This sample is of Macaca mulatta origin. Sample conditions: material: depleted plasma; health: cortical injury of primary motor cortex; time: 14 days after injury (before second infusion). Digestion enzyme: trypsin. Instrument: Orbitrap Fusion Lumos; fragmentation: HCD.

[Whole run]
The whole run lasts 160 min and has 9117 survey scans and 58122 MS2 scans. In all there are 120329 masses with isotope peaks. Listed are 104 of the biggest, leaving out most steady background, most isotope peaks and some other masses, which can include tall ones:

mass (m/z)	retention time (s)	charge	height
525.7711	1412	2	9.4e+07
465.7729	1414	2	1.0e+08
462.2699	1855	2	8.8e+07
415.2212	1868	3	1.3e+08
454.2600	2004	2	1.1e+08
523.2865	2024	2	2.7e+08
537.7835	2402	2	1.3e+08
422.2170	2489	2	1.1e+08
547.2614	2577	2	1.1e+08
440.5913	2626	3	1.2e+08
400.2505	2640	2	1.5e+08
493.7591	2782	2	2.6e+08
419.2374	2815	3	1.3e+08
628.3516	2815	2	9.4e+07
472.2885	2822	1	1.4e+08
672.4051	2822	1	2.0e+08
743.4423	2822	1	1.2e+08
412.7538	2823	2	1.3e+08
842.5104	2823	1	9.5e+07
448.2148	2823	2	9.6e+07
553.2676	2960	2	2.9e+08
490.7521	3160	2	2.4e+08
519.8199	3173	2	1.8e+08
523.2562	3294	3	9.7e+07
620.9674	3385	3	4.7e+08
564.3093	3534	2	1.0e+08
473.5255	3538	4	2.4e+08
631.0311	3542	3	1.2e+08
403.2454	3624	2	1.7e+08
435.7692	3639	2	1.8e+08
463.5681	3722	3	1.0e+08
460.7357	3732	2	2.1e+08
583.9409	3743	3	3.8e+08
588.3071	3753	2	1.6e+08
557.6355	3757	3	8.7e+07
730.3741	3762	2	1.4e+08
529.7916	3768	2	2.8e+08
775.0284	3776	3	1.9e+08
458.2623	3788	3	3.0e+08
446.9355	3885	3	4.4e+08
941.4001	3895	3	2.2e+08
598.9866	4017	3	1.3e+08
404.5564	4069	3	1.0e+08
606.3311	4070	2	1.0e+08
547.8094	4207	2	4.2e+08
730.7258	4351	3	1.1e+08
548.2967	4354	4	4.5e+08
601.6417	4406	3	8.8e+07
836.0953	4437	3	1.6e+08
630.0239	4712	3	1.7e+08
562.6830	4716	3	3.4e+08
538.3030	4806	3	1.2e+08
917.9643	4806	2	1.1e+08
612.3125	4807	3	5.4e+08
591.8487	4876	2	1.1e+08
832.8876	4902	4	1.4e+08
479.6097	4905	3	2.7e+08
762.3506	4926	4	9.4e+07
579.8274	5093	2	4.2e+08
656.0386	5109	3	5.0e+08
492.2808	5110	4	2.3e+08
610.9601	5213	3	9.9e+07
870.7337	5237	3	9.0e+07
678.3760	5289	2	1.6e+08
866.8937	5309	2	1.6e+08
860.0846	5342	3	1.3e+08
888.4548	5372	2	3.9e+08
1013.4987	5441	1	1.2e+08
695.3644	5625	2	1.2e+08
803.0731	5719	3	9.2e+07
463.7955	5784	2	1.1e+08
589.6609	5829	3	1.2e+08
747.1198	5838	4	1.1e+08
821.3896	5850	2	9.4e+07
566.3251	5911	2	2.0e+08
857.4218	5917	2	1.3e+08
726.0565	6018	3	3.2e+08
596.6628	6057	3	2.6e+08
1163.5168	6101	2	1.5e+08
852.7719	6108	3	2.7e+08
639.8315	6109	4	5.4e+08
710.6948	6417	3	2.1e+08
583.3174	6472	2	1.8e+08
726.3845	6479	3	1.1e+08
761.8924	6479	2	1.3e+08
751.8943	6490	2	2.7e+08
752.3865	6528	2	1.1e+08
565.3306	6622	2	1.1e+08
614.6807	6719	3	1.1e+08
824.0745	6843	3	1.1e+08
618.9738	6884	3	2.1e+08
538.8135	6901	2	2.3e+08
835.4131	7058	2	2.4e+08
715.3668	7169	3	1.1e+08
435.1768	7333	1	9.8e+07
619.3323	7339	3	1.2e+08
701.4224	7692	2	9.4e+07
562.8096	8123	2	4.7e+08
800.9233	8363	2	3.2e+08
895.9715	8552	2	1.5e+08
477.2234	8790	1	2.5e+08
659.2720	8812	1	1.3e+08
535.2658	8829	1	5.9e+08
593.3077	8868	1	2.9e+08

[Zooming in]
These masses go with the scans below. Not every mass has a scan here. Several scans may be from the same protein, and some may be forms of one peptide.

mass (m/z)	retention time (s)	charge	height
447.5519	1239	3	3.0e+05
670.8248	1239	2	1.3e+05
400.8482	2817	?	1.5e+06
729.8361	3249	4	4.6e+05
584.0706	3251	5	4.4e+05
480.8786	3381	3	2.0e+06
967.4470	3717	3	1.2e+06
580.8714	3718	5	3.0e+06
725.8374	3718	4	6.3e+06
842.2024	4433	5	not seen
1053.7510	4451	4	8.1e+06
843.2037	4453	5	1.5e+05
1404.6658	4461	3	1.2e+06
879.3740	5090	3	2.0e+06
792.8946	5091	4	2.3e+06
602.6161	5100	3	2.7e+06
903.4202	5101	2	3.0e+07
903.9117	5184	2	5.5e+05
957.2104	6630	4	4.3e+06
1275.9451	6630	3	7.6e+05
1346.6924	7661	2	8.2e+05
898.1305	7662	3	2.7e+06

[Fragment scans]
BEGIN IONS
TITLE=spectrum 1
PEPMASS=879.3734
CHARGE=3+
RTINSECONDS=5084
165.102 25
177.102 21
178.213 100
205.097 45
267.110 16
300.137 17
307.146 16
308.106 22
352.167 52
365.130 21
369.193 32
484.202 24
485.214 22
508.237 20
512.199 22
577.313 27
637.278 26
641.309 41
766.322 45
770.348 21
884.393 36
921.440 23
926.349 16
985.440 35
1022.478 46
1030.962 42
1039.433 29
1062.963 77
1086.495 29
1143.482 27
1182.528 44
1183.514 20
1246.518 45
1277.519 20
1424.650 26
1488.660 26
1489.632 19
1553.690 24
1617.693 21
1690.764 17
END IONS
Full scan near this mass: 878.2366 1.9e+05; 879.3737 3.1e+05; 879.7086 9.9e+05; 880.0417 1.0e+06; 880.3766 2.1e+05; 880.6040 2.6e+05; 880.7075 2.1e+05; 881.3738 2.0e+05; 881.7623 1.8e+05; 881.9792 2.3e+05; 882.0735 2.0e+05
Identified fragments:
- 485.214: y3 +M[Oxidation]YR
- 641.309: y5 +GV
- 770.348: y6 +E
- 884.393: y7 +N
- 985.440: y8 +T
- 1086.495: y9 +T
- 1246.518: y10 +C[Carbamidomethyl]
- 1488.660: y12 +EI
- 1617.693: y13 +E
- 1062.963: y18++
- 205.097: b2 +FG
- 352.167: b3 +F
- 512.199: b4 +C[Carbamidomethyl]
- 1277.519: b11
- 577.313: y5-CH4SO
- 921.440: y8-CH4SO
- 1182.528: y10-CH4SO
- 1424.650: y12-CH4SO
- 1553.690: y13-CH4SO
- 1030.962: y18-CH4SO++
- 177.102: a2
- 484.202: a4
- 267.110: int. HE
- 300.137: int. PMA
- 308.106: int. FC[Carbamidomethyl]
- 365.130: int. GFC[Carbamidomethyl]
- 508.237: int. PMAAH
- 637.278: int. PMAAHE
Top hit: FGFC[Carbamidomethyl]PMAAHEEIC[Carbamidomethyl]TTNEGVM[Oxidation]YR, very high
Protein: Fibronectin (FN1, G7N8U7)

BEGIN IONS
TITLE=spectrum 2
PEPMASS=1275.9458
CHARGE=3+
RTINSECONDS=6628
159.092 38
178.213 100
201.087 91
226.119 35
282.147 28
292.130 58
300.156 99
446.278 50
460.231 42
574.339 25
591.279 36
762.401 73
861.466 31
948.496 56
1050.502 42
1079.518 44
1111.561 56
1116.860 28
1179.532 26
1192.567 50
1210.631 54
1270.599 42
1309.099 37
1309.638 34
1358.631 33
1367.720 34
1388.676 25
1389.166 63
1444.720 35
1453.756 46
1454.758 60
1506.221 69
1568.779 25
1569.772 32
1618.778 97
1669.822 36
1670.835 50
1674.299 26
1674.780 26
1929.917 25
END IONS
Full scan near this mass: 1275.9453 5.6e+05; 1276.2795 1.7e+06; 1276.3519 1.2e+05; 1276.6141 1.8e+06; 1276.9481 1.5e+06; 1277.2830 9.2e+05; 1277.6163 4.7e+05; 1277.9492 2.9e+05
Identified fragments:
- 446.278: y3 +WLK
- 574.339: y4 +Q
- 762.401: y6 +GM
- 861.466: y7 +V
- 948.496: y8 +S
- 1111.561: y9 +Y
- 1210.631: y10 +V
- 1453.756: y13 +SGV
- 1568.779: y14 +D
- 1669.822: y15 +T
- 1388.676: y25++
- 201.087: b2 +EA
- 300.156: b3 +V
- 591.279: b5 +YQ
- 1050.502: b9
- 282.147: b3-H2O
- 226.119: int. QP
- 292.130: int. YQ
- 460.231: int. PQPH
- 159.092: immonium W
- 1454.758: y13 isotope
- 1569.772: y14 isotope
- 1670.835: y15 isotope
Top hit: EAVYQPQPHPQPAPYGHC[Carbamidomethyl]VTDSGVVYSVGMQWLK, high
Protein: Fibronectin (FN1, G7N8U7)

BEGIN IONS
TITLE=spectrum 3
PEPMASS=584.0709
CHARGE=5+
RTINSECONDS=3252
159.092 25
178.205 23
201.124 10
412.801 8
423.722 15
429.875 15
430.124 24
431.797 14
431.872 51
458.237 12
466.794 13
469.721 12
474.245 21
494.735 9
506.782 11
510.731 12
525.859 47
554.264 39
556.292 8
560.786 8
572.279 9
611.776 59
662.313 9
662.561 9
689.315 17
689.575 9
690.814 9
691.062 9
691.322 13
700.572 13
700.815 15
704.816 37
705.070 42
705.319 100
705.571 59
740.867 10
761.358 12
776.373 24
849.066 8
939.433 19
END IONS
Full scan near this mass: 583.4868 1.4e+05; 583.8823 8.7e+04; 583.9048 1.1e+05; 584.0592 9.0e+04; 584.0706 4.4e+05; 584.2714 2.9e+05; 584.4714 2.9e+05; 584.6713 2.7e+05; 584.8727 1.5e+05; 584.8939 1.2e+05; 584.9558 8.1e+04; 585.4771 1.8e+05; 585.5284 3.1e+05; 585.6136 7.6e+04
Identified fragments:
- 423.722: y8++
- 474.245: y9++ +T
- 554.264: y10++ +C[Carbamidomethyl]
- 611.776: y11++ +D
- 704.816: y12++ +W
- 761.358: y13++ +I
- 556.292: y6-NH3
- 572.279: b10-H2O++
- 689.315: b12-H2O++
- 159.092: immonium W
Top hit: VGDTYERPKDSM[Oxidation]IWDC[Carbamidomethyl]TC[Carbamidomethyl]IGAGRGR, high
Protein: Fibronectin (FN1, G7N8U7)

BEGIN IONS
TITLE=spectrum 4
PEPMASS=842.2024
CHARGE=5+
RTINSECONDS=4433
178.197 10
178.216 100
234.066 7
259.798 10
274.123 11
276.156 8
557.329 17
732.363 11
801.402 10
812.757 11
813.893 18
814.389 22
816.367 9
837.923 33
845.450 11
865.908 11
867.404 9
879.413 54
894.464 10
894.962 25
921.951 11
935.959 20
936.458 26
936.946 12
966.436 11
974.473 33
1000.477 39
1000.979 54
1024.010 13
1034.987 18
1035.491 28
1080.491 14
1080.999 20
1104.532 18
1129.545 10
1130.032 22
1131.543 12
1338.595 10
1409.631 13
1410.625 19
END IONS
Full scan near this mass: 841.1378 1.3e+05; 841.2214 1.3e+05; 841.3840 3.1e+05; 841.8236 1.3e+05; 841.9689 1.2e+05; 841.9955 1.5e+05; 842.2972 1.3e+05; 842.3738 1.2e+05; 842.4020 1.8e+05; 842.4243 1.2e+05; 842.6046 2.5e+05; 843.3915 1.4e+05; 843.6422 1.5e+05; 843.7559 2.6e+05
Identified fragments:
- 276.156: y2 +EK
- 557.329: y5 +PIA
- 845.450: y7 +C[Carbamidomethyl]K
- 837.923: y15++
- 894.464: y16++ +L
- 974.473: y17++ +C[Carbamidomethyl]
- 1024.010: y18++ +V
- 732.363: b13++
- 813.893: b14++ +Y
- 879.413: b15++ +M
- 935.959: b16++ +L
- 1000.477: b17++ +E
- 1080.491: b18++ +C[Carbamidomethyl]
- 1130.032: b19++ +V
- 814.389: b14++ isotope
- 894.962: y16++ isotope
- 936.458: b16++ isotope
- 1000.979: b17++ isotope
- 1080.999: b18++ isotope
Top hit: IGDTWRRPHETGGYMLEC[Carbamidomethyl]VC[Carbamidomethyl]LGNGKGEWTC[Carbamidomethyl]KPIAEK with an M+1 precursor, high
Protein: Fibronectin (FN1, G7N8U7)

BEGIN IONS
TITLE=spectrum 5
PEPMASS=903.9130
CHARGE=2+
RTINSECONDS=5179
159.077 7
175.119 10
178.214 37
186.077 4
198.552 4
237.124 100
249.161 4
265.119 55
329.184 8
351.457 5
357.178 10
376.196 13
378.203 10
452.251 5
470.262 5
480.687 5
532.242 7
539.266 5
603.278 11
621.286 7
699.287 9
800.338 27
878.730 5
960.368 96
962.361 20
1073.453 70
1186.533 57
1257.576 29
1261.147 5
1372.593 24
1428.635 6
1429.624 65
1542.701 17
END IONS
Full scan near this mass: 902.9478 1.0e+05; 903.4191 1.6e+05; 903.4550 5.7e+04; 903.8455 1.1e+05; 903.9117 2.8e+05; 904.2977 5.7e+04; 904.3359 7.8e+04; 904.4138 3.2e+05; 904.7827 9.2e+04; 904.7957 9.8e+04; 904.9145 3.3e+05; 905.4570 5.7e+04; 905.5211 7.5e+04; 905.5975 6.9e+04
Identified fragments:
- 175.119: y1 +R
- 376.196: y4 +GGS
- 539.266: y5 +Y
- 699.287: y6 +C[Carbamidomethyl]
- 800.338: y7 +T
- 960.368: y8 +C[Carbamidomethyl]
- 480.687: y8++
- 1073.453: y9 +I
- 1186.533: y10 +L
- 1257.576: y11 +A
- 1372.593: y12 +N[Deamidated]
- 1429.624: y13 +G
- 1542.701: y14 +L
- 265.119: b2 +TY
- 378.203: b3 +L
- 621.286: b6 +GN[Deamidated]A
- 532.242: b5-H2O
- 603.278: b6-H2O
- 237.124: a2
- 357.178: int. LGN[Deamidated]A
Top hit: TYLGN[Deamidated]ALIC[Carbamidomethyl]TC[Carbamidomethyl]YGGSR, very high
Protein: Fibronectin (FN1, G7N8U7)

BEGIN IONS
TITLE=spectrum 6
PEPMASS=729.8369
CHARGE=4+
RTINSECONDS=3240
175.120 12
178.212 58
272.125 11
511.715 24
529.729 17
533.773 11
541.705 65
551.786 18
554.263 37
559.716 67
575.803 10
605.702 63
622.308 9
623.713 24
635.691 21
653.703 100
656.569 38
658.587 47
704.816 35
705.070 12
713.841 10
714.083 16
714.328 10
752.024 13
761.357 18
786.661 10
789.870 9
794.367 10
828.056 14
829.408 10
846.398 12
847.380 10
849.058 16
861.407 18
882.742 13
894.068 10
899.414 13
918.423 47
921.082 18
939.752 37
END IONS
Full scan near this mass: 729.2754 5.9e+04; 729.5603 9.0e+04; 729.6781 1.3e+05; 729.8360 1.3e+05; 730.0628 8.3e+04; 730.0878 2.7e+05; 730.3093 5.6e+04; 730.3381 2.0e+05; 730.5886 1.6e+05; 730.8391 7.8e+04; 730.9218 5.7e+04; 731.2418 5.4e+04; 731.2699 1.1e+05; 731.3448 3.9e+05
The same neutral mass as scan 3, at another charge and at about the same time. Shared peaks include scan 3's y10++, y12++ and y13++.
Identified fragments:
- 175.120: y1 +R
- 554.263: y10++
- 704.816: y12++ +WD
- 761.357: y13++ +I
- 794.367: y20+++
- 939.752: y24+++
- 705.070: y24++++
- 272.125: b3 +VGD
- 918.423: b8
- 829.408: y8-NH3
- 713.841: precursor-CH4SO++++
Top hit: VGDTYERPKDSM[Oxidation]IWDC[Carbamidomethyl]TC[Carbamidomethyl]IGAGRGR, high
Protein: Fibronectin (FN1, G7N8U7)

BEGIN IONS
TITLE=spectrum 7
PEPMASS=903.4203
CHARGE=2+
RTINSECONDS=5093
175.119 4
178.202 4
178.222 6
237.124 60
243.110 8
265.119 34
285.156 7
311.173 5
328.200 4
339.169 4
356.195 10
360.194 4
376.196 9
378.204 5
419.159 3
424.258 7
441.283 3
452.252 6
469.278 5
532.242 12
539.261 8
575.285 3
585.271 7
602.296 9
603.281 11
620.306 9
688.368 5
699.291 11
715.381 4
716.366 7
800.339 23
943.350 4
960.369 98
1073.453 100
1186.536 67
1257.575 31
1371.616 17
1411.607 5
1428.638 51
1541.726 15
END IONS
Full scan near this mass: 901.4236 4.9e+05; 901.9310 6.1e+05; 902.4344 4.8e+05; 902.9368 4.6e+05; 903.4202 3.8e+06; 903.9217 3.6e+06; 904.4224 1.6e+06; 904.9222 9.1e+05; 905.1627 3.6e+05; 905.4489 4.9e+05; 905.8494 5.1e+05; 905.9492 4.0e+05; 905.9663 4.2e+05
Compared with scan 5, this peptide measures about 0.99 Da lighter. Recurring here: scan 5's y4, y5, y6, y7, y8, y9, y10 and y11. Moved by the same mass: scan 5's b6 to 620.306, y12 to 1371.616, y13 to 1428.638, y14 to 1541.726.
Identified fragments:
- 175.119: y1 +R
- 376.196: y4 +GGS
- 539.261: y5 +Y
- 699.291: y6 +C[Carbamidomethyl]
- 800.339: y7 +T
- 960.369: y8 +C[Carbamidomethyl]
- 1073.453: y9 +I
- 1186.536: y10 +L
- 1257.575: y11 +A
- 1371.616: y12 +N
- 1428.638: y13 +G
- 1541.726: y14 +L
- 265.119: b2 +TY
- 378.204: b3 +L
- 620.306: b6 +GNA
- 943.350: y8-NH3
- 1411.607: y13-NH3
- 360.194: b3-H2O
- 532.242: b5-NH3
- 602.296: b6-H2O
- 603.281: b6-NH3
- 715.381: b7-H2O
- 716.366: b7-NH3
- 237.124: a2
- 243.110: int. GNA
- 285.156: int. LGN
- 356.195: int. LGNA
Top hit: TYLGNALIC[Carbamidomethyl]TC[Carbamidomethyl]YGGSR, very high
Protein: Fibronectin (FN1, G7N8U7)

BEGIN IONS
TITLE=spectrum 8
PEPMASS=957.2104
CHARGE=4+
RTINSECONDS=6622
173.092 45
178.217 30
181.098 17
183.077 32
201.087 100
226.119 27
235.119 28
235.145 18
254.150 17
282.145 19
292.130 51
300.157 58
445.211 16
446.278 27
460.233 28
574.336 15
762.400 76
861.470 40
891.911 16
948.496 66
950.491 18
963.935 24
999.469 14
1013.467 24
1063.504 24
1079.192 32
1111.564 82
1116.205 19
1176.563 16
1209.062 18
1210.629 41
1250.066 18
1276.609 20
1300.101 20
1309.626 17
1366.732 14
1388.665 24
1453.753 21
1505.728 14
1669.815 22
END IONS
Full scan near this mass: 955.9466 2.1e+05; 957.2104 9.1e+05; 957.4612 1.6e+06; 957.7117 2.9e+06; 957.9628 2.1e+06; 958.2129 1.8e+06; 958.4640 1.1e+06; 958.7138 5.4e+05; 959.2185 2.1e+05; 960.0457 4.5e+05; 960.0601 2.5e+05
The same neutral mass as scan 2, in a different charge state and at about the same time. The peaks in common include scan 2's y6, y7, y8, y9, y10, y13, y15 and y25++.
Identified fragments:
- 446.278: y3 +WLK
- 574.336: y4 +Q
- 762.400: y6 +GM
- 861.470: y7 +V
- 948.496: y8 +S
- 1111.564: y9 +Y
- 1210.629: y10 +V
- 1366.732: y12 +GV
- 1453.753: y13 +S
- 1669.815: y15 +TD
- 1388.665: y25++
- 1505.728: y27++ +PH
- 1079.192: y29+++ +PQ
- 201.087: b2 +EA
- 300.157: b3 +V
- 183.077: b2-H2O
- 282.145: b3-H2O
- 445.211: b4-H2O
- 1250.066: b23-H2O++
- 1300.101: b24-NH3++
- 173.092: a2
- 226.119: int. QP
- 235.119: int. PH
- 292.130: int. YQ
- 460.233: int. PQPH
Top hit: EAVYQPQPHPQPAPYGHC[Carbamidomethyl]VTDSGVVYSVGMQWLK, high
Protein: Fibronectin (FN1, G7N8U7)

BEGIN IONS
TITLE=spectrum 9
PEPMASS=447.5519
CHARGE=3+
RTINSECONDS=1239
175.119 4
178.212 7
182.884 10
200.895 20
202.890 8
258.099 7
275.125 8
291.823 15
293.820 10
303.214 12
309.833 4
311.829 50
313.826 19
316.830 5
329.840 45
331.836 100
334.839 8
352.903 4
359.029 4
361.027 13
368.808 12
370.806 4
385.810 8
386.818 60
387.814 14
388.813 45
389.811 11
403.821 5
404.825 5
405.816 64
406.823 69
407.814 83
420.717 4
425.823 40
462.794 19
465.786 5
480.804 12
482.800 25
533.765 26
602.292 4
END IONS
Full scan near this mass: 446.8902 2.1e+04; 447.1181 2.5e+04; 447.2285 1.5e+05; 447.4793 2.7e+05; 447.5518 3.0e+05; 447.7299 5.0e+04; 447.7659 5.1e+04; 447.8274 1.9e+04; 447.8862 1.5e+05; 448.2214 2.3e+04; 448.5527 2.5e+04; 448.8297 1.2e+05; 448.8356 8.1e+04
Identified fragments:
- 175.119: y1 +R
- 420.717: y7++
- 533.765: y9++ +PE
- 602.292: y10++ +H
- 275.125: b2 +HH
Top hit: HHPEHMSGRPR, high
Protein: Fibronectin (FN1, G7N8U7)

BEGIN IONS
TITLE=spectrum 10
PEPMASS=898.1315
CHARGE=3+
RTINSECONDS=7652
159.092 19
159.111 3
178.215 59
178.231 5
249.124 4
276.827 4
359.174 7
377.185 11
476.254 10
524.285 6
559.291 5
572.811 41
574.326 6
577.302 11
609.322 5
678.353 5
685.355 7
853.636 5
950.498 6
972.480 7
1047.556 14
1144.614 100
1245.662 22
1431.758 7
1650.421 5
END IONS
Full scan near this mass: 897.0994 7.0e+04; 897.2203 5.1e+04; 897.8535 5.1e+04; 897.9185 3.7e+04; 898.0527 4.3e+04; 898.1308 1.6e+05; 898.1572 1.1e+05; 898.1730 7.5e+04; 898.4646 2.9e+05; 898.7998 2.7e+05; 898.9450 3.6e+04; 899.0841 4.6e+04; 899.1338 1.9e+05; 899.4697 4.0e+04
Identified fragments:
- 950.498: y8
- 1047.556: y9 +P
- 524.285: y9++
- 1144.614: y10 +P
- 572.811: y10++
- 1245.662: y11 +T
- 1431.758: y12 +W
- 249.124: b2 +FT
- 377.185: b3 +Q
- 476.254: b4 +V
- 577.302: b5 +T
- 359.174: b3-H2O
- 559.291: b5-H2O
- 159.092: immonium W
Top hit: FTQVTPTSLSAQWTPPNVQLTGYR, high
Protein: Fibronectin (FN1, G7N8U7)

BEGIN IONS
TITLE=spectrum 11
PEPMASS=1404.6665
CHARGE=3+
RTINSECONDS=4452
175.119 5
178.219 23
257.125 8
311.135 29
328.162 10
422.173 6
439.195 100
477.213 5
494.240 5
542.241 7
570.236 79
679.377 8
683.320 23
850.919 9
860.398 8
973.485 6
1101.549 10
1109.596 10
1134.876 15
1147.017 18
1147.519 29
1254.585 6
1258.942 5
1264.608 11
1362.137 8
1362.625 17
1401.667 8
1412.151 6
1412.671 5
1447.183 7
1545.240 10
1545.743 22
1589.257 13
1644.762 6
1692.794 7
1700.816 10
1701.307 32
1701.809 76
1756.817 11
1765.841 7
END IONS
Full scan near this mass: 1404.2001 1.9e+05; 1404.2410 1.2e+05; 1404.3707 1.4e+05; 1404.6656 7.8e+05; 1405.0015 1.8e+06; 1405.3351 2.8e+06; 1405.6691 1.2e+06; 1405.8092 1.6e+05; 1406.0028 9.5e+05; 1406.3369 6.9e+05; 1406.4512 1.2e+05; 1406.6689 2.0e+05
Identified fragments:
- 175.119: y1 +R
- 860.398: y6
- 973.485: y7 +I
- 1101.549: y8 +Q
- 1264.608: y9 +Y
- 1401.667: y10 +H
- 1700.816: y13 +NGK
- 850.919: y13++
- 1147.017: y18++
- 1254.585: y20++ +SK
- 1362.137: y22++ +SQ
- 1447.183: y24++ +AV
- 1545.240: y26++ +PV
- 1701.307: y29++ +PQS
- 311.135: b3 +[Gln->pyro-Glu]-QAQ
- 439.195: b4 +Q
- 570.236: b5 +M
- 683.320: b6 +I
- 1692.794: y29-NH3++
- 1756.817: y30-NH3++
- 422.173: b4-NH3
- 542.241: a5
- 257.125: int. QQ
- 328.162: int. AQQ
- 1147.519: y18++ isotope
- 1545.743: y26++ isotope
- 1701.809: y29++ isotope
Top hit: [Gln->pyro-Glu]-QAQQMIQPQSPVAVSQSKPGC[Carbamidomethyl]YDNGKHYQINQQWER, high
Protein: Fibronectin (FN1, G7N8U7)

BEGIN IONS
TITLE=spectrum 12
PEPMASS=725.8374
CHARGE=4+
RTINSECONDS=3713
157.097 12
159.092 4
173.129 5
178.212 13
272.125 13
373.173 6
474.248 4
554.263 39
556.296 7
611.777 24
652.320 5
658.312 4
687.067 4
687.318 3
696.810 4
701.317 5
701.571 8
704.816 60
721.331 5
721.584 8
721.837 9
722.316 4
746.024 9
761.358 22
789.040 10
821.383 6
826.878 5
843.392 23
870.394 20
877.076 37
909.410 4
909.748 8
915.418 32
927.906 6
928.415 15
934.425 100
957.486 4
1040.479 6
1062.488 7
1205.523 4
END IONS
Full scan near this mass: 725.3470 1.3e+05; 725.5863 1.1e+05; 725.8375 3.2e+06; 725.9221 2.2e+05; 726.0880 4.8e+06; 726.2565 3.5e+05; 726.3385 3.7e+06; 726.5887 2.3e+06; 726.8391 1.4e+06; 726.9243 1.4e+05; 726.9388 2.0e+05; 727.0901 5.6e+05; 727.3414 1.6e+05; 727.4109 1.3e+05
Relative to scan 3, this peptide measures about 16.00 Da lighter. Shared peaks include scan 3's y9++, y10++, y11++, y12++ and y13++.
Identified fragments:
- 474.248: y9++
- 554.263: y10++ +C[Carbamidomethyl]
- 611.777: y11++ +D
- 704.816: y12++ +W
- 761.358: y13++ +I
- 826.878: y14++ +M
- 870.394: y15++ +S
- 927.906: y16++ +D
- 1040.479: y18++ +PK
- 746.024: y19+++ +R
- 789.040: y20+++ +E
- 843.392: y21+++ +Y
- 877.076: y22+++ +T
- 915.418: y23+++ +D
- 934.425: y24+++ +G
- 157.097: b2 +VG
- 272.125: b3 +D
- 373.173: b4 +T
- 821.383: b7 +YER
- 909.410: b24+++
- 556.296: y6-NH3
- 1205.523: y11-NH3
- 721.331: precursor-H2O++++
- 721.584: precursor-NH3++++
- 159.092: immonium W
- 721.837: precursor-NH3++++ isotope
- 909.748: b24+++ isotope
Top hit: VGDTYERPKDSMIWDC[Carbamidomethyl]TC[Carbamidomethyl]IGAGRGR, very high
Protein: Fibronectin (FN1, G7N8U7)

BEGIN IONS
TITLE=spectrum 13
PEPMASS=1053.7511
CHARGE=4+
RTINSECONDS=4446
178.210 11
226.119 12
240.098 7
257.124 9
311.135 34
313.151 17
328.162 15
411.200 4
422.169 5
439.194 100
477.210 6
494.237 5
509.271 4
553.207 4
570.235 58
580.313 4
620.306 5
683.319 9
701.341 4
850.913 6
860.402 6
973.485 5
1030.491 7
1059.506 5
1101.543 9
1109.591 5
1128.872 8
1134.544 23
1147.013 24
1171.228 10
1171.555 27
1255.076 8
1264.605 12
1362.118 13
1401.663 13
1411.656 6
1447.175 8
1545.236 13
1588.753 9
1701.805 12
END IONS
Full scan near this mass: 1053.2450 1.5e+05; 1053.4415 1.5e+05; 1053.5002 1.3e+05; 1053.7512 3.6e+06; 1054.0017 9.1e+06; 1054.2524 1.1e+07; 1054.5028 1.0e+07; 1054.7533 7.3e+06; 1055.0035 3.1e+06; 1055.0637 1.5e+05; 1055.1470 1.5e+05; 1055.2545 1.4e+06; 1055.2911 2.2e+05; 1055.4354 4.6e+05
Same neutral mass as scan 11, in a different charge state and at about the same time. Recurring here: scan 11's y8, y9, y10, y13++, y18++, y22++, y24++ and y26++.
Identified fragments:
- 860.402: y6
- 973.485: y7 +I
- 1101.543: y8 +Q
- 1264.605: y9 +Y
- 1401.663: y10 +H
- 701.341: y10++
- 850.913: y13++ +NGK
- 1147.013: y18++
- 1362.118: y22++
- 1411.656: y23++ +V
- 1447.175: y24++ +A
- 1545.236: y26++ +PV
- 1030.491: y26+++
- 1588.753: y27++ +S
- 1059.506: y27+++
- 1134.544: y29+++ +PQ
- 311.135: b3 +[Gln->pyro-Glu]-QAQ
- 439.194: b4 +Q
- 570.235: b5 +M
- 683.319: b6 +I
- 422.169: b4-NH3
- 553.207: b5-NH3
- 411.200: a4
- 226.119: int. QP
- 257.124: int. QQ
- 313.151: int. PQS
- 328.162: int. AQQ
- 509.271: int. PQSPV
Top hit: [Gln->pyro-Glu]-QAQQMIQPQSPVAVSQSKPGC[Carbamidomethyl]YDNGKHYQINQQWER, high
Protein: Fibronectin (FN1, G7N8U7)

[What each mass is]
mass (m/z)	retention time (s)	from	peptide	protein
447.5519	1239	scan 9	HHPEHMSGRPR	FN1
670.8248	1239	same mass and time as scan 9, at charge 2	HHPEHMSGRPR	FN1
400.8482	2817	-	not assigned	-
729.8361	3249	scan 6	VGDTYERPKDSM[Oxidation]IWDC[Carbamidomethyl]TC[Carbamidomethyl]IGAGRGR	FN1
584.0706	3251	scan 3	VGDTYERPKDSM[Oxidation]IWDC[Carbamidomethyl]TC[Carbamidomethyl]IGAGRGR	FN1
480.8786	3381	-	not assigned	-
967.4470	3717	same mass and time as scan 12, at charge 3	VGDTYERPKDSMIWDC[Carbamidomethyl]TC[Carbamidomethyl]IGAGRGR	FN1
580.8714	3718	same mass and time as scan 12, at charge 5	VGDTYERPKDSMIWDC[Carbamidomethyl]TC[Carbamidomethyl]IGAGRGR	FN1
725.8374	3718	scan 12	VGDTYERPKDSMIWDC[Carbamidomethyl]TC[Carbamidomethyl]IGAGRGR	FN1
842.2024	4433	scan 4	IGDTWRRPHETGGYMLEC[Carbamidomethyl]VC[Carbamidomethyl]LGNGKGEWTC[Carbamidomethyl]KPIAEK with an M+1 precursor	FN1
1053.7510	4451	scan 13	[Gln->pyro-Glu]-QAQQMIQPQSPVAVSQSKPGC[Carbamidomethyl]YDNGKHYQINQQWER	FN1
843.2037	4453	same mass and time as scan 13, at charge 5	[Gln->pyro-Glu]-QAQQMIQPQSPVAVSQSKPGC[Carbamidomethyl]YDNGKHYQINQQWER	FN1
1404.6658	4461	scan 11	[Gln->pyro-Glu]-QAQQMIQPQSPVAVSQSKPGC[Carbamidomethyl]YDNGKHYQINQQWER	FN1
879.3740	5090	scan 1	FGFC[Carbamidomethyl]PMAAHEEIC[Carbamidomethyl]TTNEGVM[Oxidation]YR	FN1
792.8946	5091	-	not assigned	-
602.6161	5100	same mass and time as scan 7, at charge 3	TYLGNALIC[Carbamidomethyl]TC[Carbamidomethyl]YGGSR	FN1
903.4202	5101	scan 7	TYLGNALIC[Carbamidomethyl]TC[Carbamidomethyl]YGGSR	FN1
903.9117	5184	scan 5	TYLGN[Deamidated]ALIC[Carbamidomethyl]TC[Carbamidomethyl]YGGSR	FN1
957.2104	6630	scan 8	EAVYQPQPHPQPAPYGHC[Carbamidomethyl]VTDSGVVYSVGMQWLK	FN1
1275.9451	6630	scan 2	EAVYQPQPHPQPAPYGHC[Carbamidomethyl]VTDSGVVYSVGMQWLK	FN1
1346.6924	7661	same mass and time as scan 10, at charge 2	FTQVTPTSLSAQWTPPNVQLTGYR	FN1
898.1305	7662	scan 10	FTQVTPTSLSAQWTPPNVQLTGYR	FN1

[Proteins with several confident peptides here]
- Scans 1, 2, 3, 4, 5, 6, 7, 8, 9, 10, 11, 12 and 13: 8 peptides of Fibronectin (FN1, G7N8U7). These scans cover residues 32-83, 108-132, 150-185, 291-324, 458-479, 1483-1493 and 1821-1844 of its 2477 residues.